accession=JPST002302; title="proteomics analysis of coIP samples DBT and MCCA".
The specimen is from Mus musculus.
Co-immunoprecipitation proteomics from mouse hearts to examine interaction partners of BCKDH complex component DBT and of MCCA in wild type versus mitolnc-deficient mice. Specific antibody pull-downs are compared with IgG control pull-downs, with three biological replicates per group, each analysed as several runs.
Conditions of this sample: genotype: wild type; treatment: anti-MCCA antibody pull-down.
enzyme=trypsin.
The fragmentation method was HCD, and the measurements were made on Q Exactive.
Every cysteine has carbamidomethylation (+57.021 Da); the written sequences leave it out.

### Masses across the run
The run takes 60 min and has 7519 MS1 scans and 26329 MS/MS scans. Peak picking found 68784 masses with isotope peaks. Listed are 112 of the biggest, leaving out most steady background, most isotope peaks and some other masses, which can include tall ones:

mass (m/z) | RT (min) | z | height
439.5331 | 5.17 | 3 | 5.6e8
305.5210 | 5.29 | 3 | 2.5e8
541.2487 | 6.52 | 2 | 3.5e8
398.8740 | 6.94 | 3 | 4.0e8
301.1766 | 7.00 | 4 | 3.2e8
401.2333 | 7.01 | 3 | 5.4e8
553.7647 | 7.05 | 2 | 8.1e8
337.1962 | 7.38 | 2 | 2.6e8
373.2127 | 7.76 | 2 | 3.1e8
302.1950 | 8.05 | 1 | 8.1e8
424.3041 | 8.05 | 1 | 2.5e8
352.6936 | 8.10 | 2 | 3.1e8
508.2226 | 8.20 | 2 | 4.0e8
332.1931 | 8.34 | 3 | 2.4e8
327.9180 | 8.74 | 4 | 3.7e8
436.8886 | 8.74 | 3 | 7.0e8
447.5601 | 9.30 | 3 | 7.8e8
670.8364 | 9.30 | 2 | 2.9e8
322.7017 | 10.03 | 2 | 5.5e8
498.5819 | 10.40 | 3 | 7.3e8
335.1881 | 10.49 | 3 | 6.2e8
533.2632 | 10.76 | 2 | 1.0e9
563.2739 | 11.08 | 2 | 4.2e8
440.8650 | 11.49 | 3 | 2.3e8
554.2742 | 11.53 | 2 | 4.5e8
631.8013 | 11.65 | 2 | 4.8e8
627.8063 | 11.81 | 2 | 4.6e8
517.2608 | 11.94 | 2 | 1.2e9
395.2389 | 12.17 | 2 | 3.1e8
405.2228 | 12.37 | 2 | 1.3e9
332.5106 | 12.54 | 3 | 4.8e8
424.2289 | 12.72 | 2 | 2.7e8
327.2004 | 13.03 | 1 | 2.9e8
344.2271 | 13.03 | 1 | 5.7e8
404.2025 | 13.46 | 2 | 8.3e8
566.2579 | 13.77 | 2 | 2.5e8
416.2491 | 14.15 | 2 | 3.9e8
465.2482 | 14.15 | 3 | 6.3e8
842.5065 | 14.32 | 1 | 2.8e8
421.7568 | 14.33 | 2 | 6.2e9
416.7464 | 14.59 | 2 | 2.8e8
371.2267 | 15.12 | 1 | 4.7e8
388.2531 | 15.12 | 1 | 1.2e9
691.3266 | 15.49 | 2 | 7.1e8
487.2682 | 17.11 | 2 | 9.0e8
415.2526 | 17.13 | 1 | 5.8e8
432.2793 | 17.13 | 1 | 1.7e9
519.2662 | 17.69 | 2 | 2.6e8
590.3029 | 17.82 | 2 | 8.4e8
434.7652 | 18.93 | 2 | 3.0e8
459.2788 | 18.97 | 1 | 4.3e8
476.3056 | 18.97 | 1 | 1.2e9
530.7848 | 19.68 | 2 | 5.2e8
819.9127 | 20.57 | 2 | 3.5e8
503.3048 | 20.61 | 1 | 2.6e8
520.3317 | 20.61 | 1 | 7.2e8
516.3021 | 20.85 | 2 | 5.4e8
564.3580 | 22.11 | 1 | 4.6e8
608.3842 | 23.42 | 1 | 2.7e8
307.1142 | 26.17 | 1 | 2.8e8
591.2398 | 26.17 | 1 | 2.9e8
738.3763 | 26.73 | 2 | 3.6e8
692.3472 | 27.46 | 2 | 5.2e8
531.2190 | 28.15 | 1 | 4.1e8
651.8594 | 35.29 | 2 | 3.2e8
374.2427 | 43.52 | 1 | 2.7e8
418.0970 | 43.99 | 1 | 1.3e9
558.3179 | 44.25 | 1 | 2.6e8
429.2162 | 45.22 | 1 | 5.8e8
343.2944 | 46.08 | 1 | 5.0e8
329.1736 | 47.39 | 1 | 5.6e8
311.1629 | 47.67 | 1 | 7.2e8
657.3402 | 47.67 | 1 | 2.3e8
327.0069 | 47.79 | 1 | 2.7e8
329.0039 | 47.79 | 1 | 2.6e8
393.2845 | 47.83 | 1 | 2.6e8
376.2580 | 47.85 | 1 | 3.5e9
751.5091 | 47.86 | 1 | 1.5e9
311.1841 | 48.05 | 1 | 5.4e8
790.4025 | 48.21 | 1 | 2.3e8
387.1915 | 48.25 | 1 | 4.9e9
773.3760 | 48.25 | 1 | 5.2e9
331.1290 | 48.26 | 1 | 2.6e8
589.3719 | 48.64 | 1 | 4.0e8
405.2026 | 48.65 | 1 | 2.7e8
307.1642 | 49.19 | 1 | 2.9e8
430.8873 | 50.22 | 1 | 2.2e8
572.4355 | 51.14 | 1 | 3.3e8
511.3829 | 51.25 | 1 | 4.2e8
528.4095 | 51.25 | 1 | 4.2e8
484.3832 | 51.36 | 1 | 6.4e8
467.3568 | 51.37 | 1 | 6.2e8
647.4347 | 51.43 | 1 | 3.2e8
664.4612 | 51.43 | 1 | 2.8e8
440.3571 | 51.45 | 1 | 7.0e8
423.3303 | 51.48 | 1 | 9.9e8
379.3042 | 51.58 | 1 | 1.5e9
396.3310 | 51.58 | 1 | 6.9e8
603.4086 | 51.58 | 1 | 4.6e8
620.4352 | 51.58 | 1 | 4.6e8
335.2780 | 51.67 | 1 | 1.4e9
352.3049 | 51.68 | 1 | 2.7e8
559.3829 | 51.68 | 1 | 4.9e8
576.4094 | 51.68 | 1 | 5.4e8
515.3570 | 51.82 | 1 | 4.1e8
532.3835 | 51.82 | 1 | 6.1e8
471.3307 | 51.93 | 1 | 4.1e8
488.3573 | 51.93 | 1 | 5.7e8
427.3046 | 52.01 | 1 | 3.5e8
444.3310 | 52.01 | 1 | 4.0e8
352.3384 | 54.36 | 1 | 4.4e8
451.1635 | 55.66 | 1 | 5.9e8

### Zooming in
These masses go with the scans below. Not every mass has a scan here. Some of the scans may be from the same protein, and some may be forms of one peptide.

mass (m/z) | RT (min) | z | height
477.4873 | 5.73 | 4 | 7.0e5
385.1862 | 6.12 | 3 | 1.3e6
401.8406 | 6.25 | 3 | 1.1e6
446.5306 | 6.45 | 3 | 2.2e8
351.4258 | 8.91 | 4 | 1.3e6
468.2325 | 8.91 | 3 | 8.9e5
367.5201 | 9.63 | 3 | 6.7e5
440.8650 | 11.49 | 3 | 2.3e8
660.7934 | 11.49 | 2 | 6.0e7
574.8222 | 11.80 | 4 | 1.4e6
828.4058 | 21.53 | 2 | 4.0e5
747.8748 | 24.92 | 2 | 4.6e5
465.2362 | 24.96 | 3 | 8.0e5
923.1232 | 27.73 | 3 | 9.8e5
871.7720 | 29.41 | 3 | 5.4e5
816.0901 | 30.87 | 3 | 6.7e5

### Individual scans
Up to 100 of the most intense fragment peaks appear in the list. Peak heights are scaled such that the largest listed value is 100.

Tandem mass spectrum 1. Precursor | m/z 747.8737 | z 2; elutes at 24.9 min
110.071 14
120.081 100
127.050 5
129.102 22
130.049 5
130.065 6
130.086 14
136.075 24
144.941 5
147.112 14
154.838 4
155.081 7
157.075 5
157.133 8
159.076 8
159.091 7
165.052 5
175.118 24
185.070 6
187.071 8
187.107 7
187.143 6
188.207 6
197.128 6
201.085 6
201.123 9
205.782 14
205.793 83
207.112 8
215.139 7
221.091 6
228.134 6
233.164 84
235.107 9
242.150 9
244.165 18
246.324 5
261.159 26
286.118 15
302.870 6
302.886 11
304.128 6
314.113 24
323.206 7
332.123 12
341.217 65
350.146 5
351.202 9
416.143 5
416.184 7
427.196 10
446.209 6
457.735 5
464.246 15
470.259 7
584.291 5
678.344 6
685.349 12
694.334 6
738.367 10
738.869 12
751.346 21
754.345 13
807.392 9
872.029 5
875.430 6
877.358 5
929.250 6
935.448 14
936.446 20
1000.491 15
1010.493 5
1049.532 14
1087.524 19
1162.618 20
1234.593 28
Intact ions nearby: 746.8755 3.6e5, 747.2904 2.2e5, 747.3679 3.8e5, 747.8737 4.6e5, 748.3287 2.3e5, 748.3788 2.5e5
Proposed peptides: {"FIFSSDITNEPPK": "almost certain"}
From: Isoform 3 of Titin (Ttn, A2ASS6-3)
Fragment annotation:
147.112: y1
244.165: y2
341.217: y3
470.259: y4
685.349: y6
1000.491: y9
1087.524: y10
1234.593: y11
261.159: b2
129.102: y1-H2O
130.086: y1-NH3
323.206: y3-H2O
233.164: a2
738.869: prec-H2O^2+
120.081: F immonium

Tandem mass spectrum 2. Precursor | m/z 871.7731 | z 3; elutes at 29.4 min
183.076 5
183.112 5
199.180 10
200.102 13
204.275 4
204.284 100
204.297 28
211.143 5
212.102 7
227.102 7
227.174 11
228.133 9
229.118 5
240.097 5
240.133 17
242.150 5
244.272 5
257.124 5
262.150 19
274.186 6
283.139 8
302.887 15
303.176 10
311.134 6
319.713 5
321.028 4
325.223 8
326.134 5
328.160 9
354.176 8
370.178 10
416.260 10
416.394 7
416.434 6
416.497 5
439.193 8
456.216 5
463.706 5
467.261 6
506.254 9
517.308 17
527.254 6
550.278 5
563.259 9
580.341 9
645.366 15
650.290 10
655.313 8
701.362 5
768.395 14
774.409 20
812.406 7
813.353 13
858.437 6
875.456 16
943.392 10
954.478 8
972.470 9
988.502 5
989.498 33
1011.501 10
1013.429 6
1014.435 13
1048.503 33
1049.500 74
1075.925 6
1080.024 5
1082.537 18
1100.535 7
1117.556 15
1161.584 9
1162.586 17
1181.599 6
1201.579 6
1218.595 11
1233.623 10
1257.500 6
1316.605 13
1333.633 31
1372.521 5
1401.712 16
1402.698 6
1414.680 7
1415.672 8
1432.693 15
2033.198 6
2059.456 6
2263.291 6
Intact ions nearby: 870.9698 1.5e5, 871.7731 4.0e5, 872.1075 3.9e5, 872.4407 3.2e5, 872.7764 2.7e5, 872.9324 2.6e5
Proposed peptides: {"AQGAAQGAIWGAVVDTQNTEQTLQR": "almost certain"}
From: Laminin subunit beta-2 (Lamb2, Q61292)
Fragment annotation:
303.176: y2
416.260: y3
517.308: y4
645.366: y5
774.409: y6
875.456: y7
989.498: y8
1117.556: y9
1218.595: y10
1333.633: y11
1432.693: y12
200.102: b2
257.124: b3
328.160: b4
527.254: b6
655.313: b8
768.395: b9
954.478: b10
1011.501: b11
1082.537: b12
1181.599: b13
858.437: y7-NH3
972.470: y8-NH3
1100.535: y9-NH3
550.278: y9-H2O^2+
1201.579: y10-NH3
1316.605: y11-NH3
1414.680: y12-H2O
1415.672: y12-NH3
183.076: b2-NH3
240.097: b3-NH3
311.134: b4-NH3
228.133: int GAV
242.150: int GAI

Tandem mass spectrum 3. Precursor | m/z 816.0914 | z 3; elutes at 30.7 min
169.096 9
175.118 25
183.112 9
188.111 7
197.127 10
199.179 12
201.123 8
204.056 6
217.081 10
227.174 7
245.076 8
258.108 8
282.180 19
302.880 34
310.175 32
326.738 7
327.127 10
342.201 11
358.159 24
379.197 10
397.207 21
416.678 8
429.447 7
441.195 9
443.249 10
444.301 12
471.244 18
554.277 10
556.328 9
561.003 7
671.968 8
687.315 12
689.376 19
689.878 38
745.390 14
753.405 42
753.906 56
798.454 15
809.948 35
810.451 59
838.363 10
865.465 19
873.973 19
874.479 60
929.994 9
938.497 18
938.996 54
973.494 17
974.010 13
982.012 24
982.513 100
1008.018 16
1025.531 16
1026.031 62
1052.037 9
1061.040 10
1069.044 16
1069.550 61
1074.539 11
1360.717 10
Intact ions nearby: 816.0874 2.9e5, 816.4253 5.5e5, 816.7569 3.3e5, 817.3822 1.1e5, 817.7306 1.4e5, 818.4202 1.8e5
Proposed peptides: {"(-17.03)-QVVSSSEQLQSYQAEIIELRR": "almost certain"}
Fragment annotation:
175.118: y1
444.301: y3
689.376: y11^2+
753.405: y12^2+
809.948: y13^2+
873.973: y14^2+
938.497: y15^2+
982.012: y16^2+
1025.531: y17^2+
1069.044: y18^2+
310.175: b3
397.207: b4
1360.717: y11-NH3
865.465: y14-NH3^2+
973.494: y16-NH3^2+
379.197: b4-H2O
183.112: a2
282.180: a3
753.906: y12^2+ 13C
810.451: y13^2+ 13C

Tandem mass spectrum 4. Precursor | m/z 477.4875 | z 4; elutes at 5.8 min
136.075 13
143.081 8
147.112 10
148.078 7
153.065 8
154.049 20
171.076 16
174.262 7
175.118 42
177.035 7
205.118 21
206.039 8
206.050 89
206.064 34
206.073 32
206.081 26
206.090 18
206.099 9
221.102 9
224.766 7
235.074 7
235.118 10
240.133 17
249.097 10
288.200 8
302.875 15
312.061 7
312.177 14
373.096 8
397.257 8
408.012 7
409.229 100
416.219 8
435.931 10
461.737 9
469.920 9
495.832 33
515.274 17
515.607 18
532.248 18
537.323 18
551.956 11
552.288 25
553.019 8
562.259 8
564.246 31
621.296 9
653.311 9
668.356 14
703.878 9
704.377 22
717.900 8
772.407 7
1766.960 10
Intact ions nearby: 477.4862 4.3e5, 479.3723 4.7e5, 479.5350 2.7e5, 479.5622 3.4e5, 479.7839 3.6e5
Proposed peptides: {"SM(+15.99)QHASRPTDIEKPHR at M+1": "almost certain"}
From: Isoform 3 of Titin (Ttn, A2ASS6-3)
Fragment annotation:
175.118: y1
312.177: y2
409.229: y3
205.118: y3^2+
537.323: y4
668.356: y11^2+
703.878: y12^2+
772.407: y13^2+
515.274: y13^3+
235.074: b2
564.246: b10^2+
148.078: y2-NH3^2+
171.076: b2-CH4SO
515.607: y13^3+ 13C
704.377: y12^2+ 13C

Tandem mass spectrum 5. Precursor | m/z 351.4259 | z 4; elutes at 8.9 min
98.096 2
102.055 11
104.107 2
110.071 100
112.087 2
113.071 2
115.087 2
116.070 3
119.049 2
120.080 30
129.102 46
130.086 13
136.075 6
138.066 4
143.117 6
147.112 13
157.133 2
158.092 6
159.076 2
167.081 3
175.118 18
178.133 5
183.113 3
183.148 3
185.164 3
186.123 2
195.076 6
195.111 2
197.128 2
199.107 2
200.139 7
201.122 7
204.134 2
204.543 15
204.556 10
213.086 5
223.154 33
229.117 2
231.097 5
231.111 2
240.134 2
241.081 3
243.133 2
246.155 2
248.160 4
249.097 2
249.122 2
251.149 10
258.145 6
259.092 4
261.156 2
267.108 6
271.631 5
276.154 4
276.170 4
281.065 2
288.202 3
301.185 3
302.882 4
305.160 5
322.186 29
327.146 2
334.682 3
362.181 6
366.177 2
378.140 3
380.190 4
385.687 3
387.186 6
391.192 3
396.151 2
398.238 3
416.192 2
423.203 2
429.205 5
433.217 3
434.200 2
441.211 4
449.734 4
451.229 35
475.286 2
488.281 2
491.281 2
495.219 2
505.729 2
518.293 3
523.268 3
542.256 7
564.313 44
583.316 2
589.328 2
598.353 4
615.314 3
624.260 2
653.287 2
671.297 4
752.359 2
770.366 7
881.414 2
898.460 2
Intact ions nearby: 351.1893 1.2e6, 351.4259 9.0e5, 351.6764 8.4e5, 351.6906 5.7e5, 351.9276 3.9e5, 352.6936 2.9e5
Proposed peptides: {"VEEFKVEHEEK": "almost certain"}
From: Isoform 3 of Titin (Ttn, A2ASS6-3)
Fragment annotation:
147.112: y1
276.154: y2
542.256: y4
271.631: y4^2+
671.297: y5
770.366: y6
385.687: y6^2+
898.460: y7
449.734: y7^2+
523.268: y8^2+
229.117: b2
129.102: y1-H2O
130.086: y1-NH3
258.145: y2-H2O
387.186: y3-H2O
653.287: y5-H2O
327.146: y5-H2O^2+
752.359: y6-H2O
615.314: b5-H2O
201.122: a2
366.177: int VEH
378.140: int EHE-H2O
396.151: int EHE
495.219: int VEHE
102.055: E immonium
110.071: H immonium
120.080: F immonium

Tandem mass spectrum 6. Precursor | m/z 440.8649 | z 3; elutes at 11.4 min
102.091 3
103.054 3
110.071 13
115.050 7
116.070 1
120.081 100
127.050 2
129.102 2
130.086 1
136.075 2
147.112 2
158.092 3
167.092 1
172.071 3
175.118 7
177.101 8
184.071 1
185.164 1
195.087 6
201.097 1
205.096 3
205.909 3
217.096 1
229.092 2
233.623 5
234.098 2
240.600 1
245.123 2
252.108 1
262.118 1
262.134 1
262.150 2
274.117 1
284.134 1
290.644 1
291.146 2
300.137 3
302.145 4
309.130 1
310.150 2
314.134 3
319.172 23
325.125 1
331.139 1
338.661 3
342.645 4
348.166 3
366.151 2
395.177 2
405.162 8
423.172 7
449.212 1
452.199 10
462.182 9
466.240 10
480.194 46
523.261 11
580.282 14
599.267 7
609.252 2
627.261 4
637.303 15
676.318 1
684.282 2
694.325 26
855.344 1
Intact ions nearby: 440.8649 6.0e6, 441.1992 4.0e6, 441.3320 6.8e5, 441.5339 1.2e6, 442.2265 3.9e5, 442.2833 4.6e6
Proposed peptides: {"HGGGGGGFGGGGFGSR": "almost certain"}
From: Keratin, type II cytoskeletal 2 epidermal (KRT2, P35908, Homo sapiens) (or a close relative), a common contaminant
Fragment annotation:
175.118: y1
262.150: y2
319.172: y3
466.240: y4
233.623: y4^2+
523.261: y5
262.134: y5^2+
580.282: y6
290.644: y6^2+
637.303: y7
694.325: y8
195.087: b2
252.108: b3
309.130: b4
366.151: b5
423.172: b6
480.194: b7
240.600: b7^2+
627.261: b8
314.134: b8^2+
684.282: b9
342.645: b9^2+
855.344: b12
158.092: y1-NH3
245.123: y2-NH3
302.145: y3-NH3
449.212: y4-NH3
310.150: y7-H2O^2+
676.318: y8-H2O
338.661: y8-H2O^2+
234.098: b3-H2O
405.162: b6-H2O
462.182: b7-H2O
609.252: b8-H2O
167.092: a2
395.177: a6
452.199: a7
599.267: a8
115.050: int GG
172.071: int GGG
177.101: int GF-CO
205.096: int GF
229.092: int GGGG
262.118: int GGF
110.071: H immonium
120.081: F immonium

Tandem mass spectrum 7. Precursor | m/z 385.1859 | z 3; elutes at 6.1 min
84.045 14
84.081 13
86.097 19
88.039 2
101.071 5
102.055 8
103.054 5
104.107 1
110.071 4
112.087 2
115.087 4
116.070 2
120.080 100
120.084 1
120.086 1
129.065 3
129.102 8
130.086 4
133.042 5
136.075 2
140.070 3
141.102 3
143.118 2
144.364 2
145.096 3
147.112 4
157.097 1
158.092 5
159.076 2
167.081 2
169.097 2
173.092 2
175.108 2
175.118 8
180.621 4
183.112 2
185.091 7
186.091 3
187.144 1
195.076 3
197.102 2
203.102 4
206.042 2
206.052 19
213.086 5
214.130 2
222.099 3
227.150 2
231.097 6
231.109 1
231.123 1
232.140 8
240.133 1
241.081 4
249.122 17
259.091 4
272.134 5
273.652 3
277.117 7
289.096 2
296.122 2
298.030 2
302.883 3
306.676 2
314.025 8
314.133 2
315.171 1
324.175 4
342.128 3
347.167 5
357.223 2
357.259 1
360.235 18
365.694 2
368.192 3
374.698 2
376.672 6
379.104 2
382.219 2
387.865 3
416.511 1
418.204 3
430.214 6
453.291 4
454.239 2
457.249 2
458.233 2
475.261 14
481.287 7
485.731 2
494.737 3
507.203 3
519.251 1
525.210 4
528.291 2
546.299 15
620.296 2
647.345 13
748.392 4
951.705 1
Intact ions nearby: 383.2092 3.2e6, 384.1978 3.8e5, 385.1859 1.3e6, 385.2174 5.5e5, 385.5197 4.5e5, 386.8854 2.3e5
Proposed peptides: unidentified

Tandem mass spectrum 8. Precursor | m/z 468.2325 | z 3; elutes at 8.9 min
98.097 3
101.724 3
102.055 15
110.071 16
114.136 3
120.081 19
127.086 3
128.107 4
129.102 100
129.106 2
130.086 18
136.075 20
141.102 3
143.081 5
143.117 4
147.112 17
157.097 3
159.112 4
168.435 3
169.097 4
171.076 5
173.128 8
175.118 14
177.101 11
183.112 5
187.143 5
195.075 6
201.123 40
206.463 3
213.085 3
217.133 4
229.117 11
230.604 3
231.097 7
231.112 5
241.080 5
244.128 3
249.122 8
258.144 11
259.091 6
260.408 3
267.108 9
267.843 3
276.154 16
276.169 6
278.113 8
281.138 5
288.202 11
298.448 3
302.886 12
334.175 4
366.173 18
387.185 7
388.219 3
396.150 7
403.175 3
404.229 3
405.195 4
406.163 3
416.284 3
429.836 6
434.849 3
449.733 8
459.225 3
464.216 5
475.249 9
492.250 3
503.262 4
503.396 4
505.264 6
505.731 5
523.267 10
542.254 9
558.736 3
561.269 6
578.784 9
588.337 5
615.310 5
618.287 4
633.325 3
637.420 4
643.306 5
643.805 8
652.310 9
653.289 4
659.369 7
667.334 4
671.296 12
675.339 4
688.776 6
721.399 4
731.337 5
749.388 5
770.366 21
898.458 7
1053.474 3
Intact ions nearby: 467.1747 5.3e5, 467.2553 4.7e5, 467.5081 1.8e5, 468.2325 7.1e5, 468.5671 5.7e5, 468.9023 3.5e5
The same neutral mass as scan 5, at another charge and at about the same time. The peaks in common include that scan's y1, y2, y4, y5, y6, y7, y7^2+ and y8^2+.
Proposed peptides: {"VEEFKVEHEEK": "almost certain"}
From: Isoform 3 of Titin (Ttn, A2ASS6-3)
Fragment annotation:
147.112: y1
276.154: y2
405.195: y3
542.254: y4
671.296: y5
770.366: y6
898.458: y7
449.733: y7^2+
523.267: y8^2+
652.310: y10^2+
229.117: b2
633.325: b5
129.102: y1-H2O
130.086: y1-NH3
258.144: y2-H2O
387.185: y3-H2O
653.289: y5-H2O
578.784: y9-H2O^2+
643.306: y10-H2O^2+
615.310: b5-H2O
201.123: a2
366.173: int VEH
396.150: int EHE
102.055: E immonium
110.071: H immonium
120.081: F immonium
643.805: y10-H2O^2+ 13C

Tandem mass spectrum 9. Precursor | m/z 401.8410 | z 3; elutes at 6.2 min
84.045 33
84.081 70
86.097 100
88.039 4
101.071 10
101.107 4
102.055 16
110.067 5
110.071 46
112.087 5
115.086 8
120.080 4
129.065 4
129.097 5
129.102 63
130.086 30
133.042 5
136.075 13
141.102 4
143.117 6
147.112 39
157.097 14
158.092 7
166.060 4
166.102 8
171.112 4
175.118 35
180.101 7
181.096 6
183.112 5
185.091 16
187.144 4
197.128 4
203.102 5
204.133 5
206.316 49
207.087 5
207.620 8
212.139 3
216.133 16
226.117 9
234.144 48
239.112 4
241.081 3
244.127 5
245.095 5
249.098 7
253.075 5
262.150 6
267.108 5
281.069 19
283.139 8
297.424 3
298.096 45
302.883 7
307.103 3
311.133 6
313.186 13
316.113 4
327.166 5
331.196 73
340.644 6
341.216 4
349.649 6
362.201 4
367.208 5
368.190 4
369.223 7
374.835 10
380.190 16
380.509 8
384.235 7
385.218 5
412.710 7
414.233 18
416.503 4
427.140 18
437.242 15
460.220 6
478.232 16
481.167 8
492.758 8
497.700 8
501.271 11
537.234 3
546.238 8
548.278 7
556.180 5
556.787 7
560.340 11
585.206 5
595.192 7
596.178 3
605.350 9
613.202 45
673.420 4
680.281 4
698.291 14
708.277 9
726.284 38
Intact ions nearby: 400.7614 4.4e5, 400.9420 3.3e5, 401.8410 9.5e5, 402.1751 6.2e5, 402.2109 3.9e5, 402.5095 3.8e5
Proposed peptides: {"CHEEGLM(+15.99)PSK": "almost certain"}
From: Laminin subunit beta-2 (Lamb2, Q61292)
Fragment annotation:
147.112: y1
234.144: y2
331.196: y3
166.102: y3^2+
478.232: y4
298.096: b2
427.140: b3
556.180: b4
613.202: b5
307.103: b5^2+
726.284: b6
129.102: y1-H2O
130.086: y1-NH3
216.133: y2-H2O
313.186: y3-H2O
157.097: y3-H2O^2+
414.233: y4-CH4SO
460.220: y4-H2O
380.190: y7-H2O^2+
595.192: b5-H2O
708.277: b6-H2O
133.042: a1
585.206: a5
698.291: a6
380.509: prec-CH4SO^3+
143.117: int GL-CO
171.112: int GL
185.091: int PS
239.112: int HE-CO
245.095: int M(+15.99)P
249.098: int HE-H2O
267.108: int HE
316.113: int EEG
84.045: E-H2O immonium
84.081: K-NH3 immonium
86.097: L/I immonium
101.107: K immonium
102.055: E immonium
110.071: H immonium

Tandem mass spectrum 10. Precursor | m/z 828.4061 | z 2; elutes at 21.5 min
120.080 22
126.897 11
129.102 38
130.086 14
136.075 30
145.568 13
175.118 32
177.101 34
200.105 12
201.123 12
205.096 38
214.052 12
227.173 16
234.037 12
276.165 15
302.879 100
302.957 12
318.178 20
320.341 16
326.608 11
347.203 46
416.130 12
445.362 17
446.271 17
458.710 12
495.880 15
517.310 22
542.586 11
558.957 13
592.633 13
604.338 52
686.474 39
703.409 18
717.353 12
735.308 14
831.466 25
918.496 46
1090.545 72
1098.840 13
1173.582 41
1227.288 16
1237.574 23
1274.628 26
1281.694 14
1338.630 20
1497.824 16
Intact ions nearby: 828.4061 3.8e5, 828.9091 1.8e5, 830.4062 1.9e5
Proposed peptides: {"GFLTM(+15.99)GDSQVSAVATR": "almost certain"}
From: Isoform 3 of Titin (Ttn, A2ASS6-3) (or a close relative)
Fragment annotation:
175.118: y1
276.165: y2
347.203: y3
446.271: y4
517.310: y5
604.338: y6
703.409: y7
831.466: y8
918.496: y9
1090.545: y11
1237.574: y12
1338.630: y13
205.096: b2
318.178: b3
1173.582: y12-CH4SO
1274.628: y13-CH4SO
717.353: y14-H2O^2+
177.101: a2
120.080: F immonium

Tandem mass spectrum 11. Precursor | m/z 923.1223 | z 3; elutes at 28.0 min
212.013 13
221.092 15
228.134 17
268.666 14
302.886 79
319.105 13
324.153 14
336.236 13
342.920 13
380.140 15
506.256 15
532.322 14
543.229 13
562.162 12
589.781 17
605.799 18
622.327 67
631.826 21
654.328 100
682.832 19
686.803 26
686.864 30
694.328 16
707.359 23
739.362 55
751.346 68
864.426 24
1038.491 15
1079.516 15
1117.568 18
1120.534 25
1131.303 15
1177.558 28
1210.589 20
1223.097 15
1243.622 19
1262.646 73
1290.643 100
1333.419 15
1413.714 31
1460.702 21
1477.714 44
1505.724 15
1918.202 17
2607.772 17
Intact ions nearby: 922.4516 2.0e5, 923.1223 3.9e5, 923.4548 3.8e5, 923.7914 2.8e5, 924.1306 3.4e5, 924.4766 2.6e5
Proposed peptides: {"GPP(+15.99)GRP(+15.99)GLP(+15.99)GADGLP(+15.99)GPP(+15.99)GTM(+15.99)LM(+15.99)LPFR": "less likely"}
From: Collagen alpha-1(V) chain (Col5a1, O88207) (or a close relative), if the peptide is right
Fragment annotation:
532.322: y4
1210.589: y10
605.799: y10^2+
654.328: y11^2+
682.832: y12^2+
1477.714: y13
739.362: y13^2+
1120.534: b12
1177.558: b13
1290.643: b14
1460.702: b16
864.426: b19^2+
1079.516: y9-H2O
622.327: y11-CH4SO^2+
1413.714: y13-CH4SO
707.359: y13-CH4SO^2+
1262.646: a14

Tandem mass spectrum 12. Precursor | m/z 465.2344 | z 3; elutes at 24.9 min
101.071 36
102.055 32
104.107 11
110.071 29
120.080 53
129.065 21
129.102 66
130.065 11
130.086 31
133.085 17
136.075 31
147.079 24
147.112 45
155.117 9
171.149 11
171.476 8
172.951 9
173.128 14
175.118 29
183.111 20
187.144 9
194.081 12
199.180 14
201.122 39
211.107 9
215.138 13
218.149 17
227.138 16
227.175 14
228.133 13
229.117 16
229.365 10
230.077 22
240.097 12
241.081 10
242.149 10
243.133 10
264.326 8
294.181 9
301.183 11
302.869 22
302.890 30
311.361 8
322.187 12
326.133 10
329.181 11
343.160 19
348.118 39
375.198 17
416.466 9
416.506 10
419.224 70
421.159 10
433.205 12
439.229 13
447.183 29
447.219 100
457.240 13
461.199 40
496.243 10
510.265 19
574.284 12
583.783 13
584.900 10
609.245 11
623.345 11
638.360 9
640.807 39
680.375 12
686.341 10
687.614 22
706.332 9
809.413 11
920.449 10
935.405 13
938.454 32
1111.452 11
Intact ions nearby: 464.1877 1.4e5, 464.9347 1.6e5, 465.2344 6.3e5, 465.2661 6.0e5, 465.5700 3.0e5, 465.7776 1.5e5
Proposed peptides: {"LNDLEEALQQAK, carrying a sodium ion in place of a proton (+21.982 Da) at an undetermined site": "highly likely"}
From: Keratin, type II cytoskeletal 2 epidermal (KRT2, P35908, Homo sapiens) (or a close relative), a common contaminant
Fragment annotation:
147.112: y1
218.149: y2
294.181: y5^2+
809.413: y7
938.454: y8
583.783: y10^2+
640.807: y11^2+
228.133: b2
343.160: b3
129.102: y1-H2O
130.086: y1-NH3
201.122: y2-NH3
329.181: y3-NH3
457.240: y4-NH3
211.107: b2-NH3
326.133: b3-NH3
101.071: Q immonium
102.055: E immonium

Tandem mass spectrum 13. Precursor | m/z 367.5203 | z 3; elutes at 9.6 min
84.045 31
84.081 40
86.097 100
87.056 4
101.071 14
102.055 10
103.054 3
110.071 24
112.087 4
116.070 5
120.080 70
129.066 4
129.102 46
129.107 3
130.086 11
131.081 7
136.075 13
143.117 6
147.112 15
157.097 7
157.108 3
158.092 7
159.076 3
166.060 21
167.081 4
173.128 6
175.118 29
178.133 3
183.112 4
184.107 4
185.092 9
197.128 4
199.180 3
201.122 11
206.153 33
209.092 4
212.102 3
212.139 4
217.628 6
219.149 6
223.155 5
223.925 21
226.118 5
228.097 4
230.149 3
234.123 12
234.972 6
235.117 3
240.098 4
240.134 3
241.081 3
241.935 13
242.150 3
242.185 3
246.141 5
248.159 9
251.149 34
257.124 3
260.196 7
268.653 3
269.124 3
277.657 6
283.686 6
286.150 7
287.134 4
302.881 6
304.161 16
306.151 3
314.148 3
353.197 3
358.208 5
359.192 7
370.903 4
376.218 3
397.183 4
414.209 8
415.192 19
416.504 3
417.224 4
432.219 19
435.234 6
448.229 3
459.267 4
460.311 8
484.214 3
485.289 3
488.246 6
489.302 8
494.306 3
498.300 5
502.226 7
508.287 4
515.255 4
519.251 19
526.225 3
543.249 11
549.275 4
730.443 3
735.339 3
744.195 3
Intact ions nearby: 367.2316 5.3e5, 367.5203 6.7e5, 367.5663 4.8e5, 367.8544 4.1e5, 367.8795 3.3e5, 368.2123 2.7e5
Proposed peptides: {"IHPSFSQER": "almost certain"}
From: Isoform 3 of Titin (Ttn, A2ASS6-3)
Fragment annotation:
175.118: y1
304.161: y2
432.219: y3
519.251: y4
251.149: b2
435.234: b4
157.108: y1-H2O
158.092: y1-NH3
286.150: y2-H2O
287.134: y2-NH3
414.209: y3-H2O
415.192: y3-NH3
502.226: y4-NH3
735.339: y6-H2O
417.224: b4-H2O
223.155: a2
84.045: E-H2O immonium
86.097: L/I immonium
101.071: Q immonium
102.055: E immonium
110.071: H immonium
112.087: R-NH3 immonium
120.080: F immonium
Looks chimeric with: IKQQLLQTK (3+), giving y1 147.112, b2 242.185, y2 248.159, y3 376.218, y4 489.302, b4 498.300, y6 730.443

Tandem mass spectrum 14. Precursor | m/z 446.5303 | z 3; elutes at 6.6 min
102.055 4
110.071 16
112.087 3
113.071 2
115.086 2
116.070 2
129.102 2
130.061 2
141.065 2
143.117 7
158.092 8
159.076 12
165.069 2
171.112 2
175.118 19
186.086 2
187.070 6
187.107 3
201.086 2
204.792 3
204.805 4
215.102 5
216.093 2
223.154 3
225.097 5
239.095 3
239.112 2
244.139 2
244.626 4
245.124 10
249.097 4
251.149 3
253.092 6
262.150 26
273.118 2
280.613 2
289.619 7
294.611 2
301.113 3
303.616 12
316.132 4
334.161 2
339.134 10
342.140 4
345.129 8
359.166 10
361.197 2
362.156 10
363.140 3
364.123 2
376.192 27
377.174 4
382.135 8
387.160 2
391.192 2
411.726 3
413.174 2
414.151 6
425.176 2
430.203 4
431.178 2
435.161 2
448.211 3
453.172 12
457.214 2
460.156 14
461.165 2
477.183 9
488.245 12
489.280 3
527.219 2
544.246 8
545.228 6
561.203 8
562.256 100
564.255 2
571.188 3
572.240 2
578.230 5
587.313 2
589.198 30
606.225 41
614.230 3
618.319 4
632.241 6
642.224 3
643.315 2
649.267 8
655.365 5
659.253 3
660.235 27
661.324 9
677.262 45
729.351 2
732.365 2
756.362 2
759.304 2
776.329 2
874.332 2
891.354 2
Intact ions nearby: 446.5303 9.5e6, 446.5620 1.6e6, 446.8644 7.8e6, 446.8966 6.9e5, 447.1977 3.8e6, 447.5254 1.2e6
Proposed peptides: {"EDDTSGMLPTDR at M+1": "less likely"}
From: LIM domain only 7 (Lmo7, A0AAQ4VMW3), if the peptide is right
Fragment annotation:
175.118: y1
391.192: y3
488.245: y4
244.626: y4^2+
732.365: y6
158.092: y1-NH3
273.118: y2-NH3
430.203: y8-NH3^2+
102.055: a1
112.087: R-NH3 immonium

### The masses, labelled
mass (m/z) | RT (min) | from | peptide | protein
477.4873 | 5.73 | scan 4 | SM(+15.99)QHASRPTDIEKPHR at M+1 | Ttn
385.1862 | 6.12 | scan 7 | unlabelled | -
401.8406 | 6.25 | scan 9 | CHEEGLM(+15.99)PSK | Lamb2
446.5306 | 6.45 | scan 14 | EDDTSGMLPTDR at M+1 (only a guess) | Lmo7, if the peptide is right
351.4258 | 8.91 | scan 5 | VEEFKVEHEEK | Ttn
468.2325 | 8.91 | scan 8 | VEEFKVEHEEK | Ttn
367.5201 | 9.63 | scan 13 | IHPSFSQER | Ttn
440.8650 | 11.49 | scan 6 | HGGGGGGFGGGGFGSR | KRT2 of Homo sapiens (or a close relative), a contaminant
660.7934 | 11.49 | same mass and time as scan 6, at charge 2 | HGGGGGGFGGGGFGSR | KRT2 of Homo sapiens (or a close relative), a contaminant
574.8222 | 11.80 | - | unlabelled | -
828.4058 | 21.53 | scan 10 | GFLTM(+15.99)GDSQVSAVATR | Ttn (or a close relative)
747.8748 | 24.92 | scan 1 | FIFSSDITNEPPK | Ttn
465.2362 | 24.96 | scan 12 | LNDLEEALQQAK, carrying a sodium ion in place of a proton (+21.982 Da) at an undetermined site | KRT2 of Homo sapiens (or a close relative), a contaminant
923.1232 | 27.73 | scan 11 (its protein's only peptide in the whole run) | GPP(+15.99)GRP(+15.99)GLP(+15.99)GADGLP(+15.99)GPP(+15.99)GTM(+15.99)LM(+15.99)LPFR (only a guess) | Col5a1 (or a close relative), if the peptide is right (rests on one peptide)
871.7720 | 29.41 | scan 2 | AQGAAQGAIWGAVVDTQNTEQTLQR | Lamb2
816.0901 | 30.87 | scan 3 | (-17.03)-QVVSSSEQLQSYQAEIIELRR | -

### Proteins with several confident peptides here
- Scans 1, 4, 5, 8, 10 and 13: 5 peptides of Isoform 3 of Titin (Ttn, A2ASS6-3). These scans cover residues 3876-3886, 4028-4036, 4103-4115, 4292-4307 and 5370-5385 of its 5508 residues. 1 of the peptides could also come from a close relative.
- Scans 2 and 9: 2 peptides of Laminin subunit beta-2 (Lamb2, Q61292). These scans cover residues 750-759 and 1618-1642 of its 1799 residues.
- Scans 6 and 12: 2 peptides of Keratin, type II cytoskeletal 2 epidermal (KRT2, P35908, Homo sapiens), a common contaminant. These scans cover residues 46-61 and 442-453 of its 639 residues.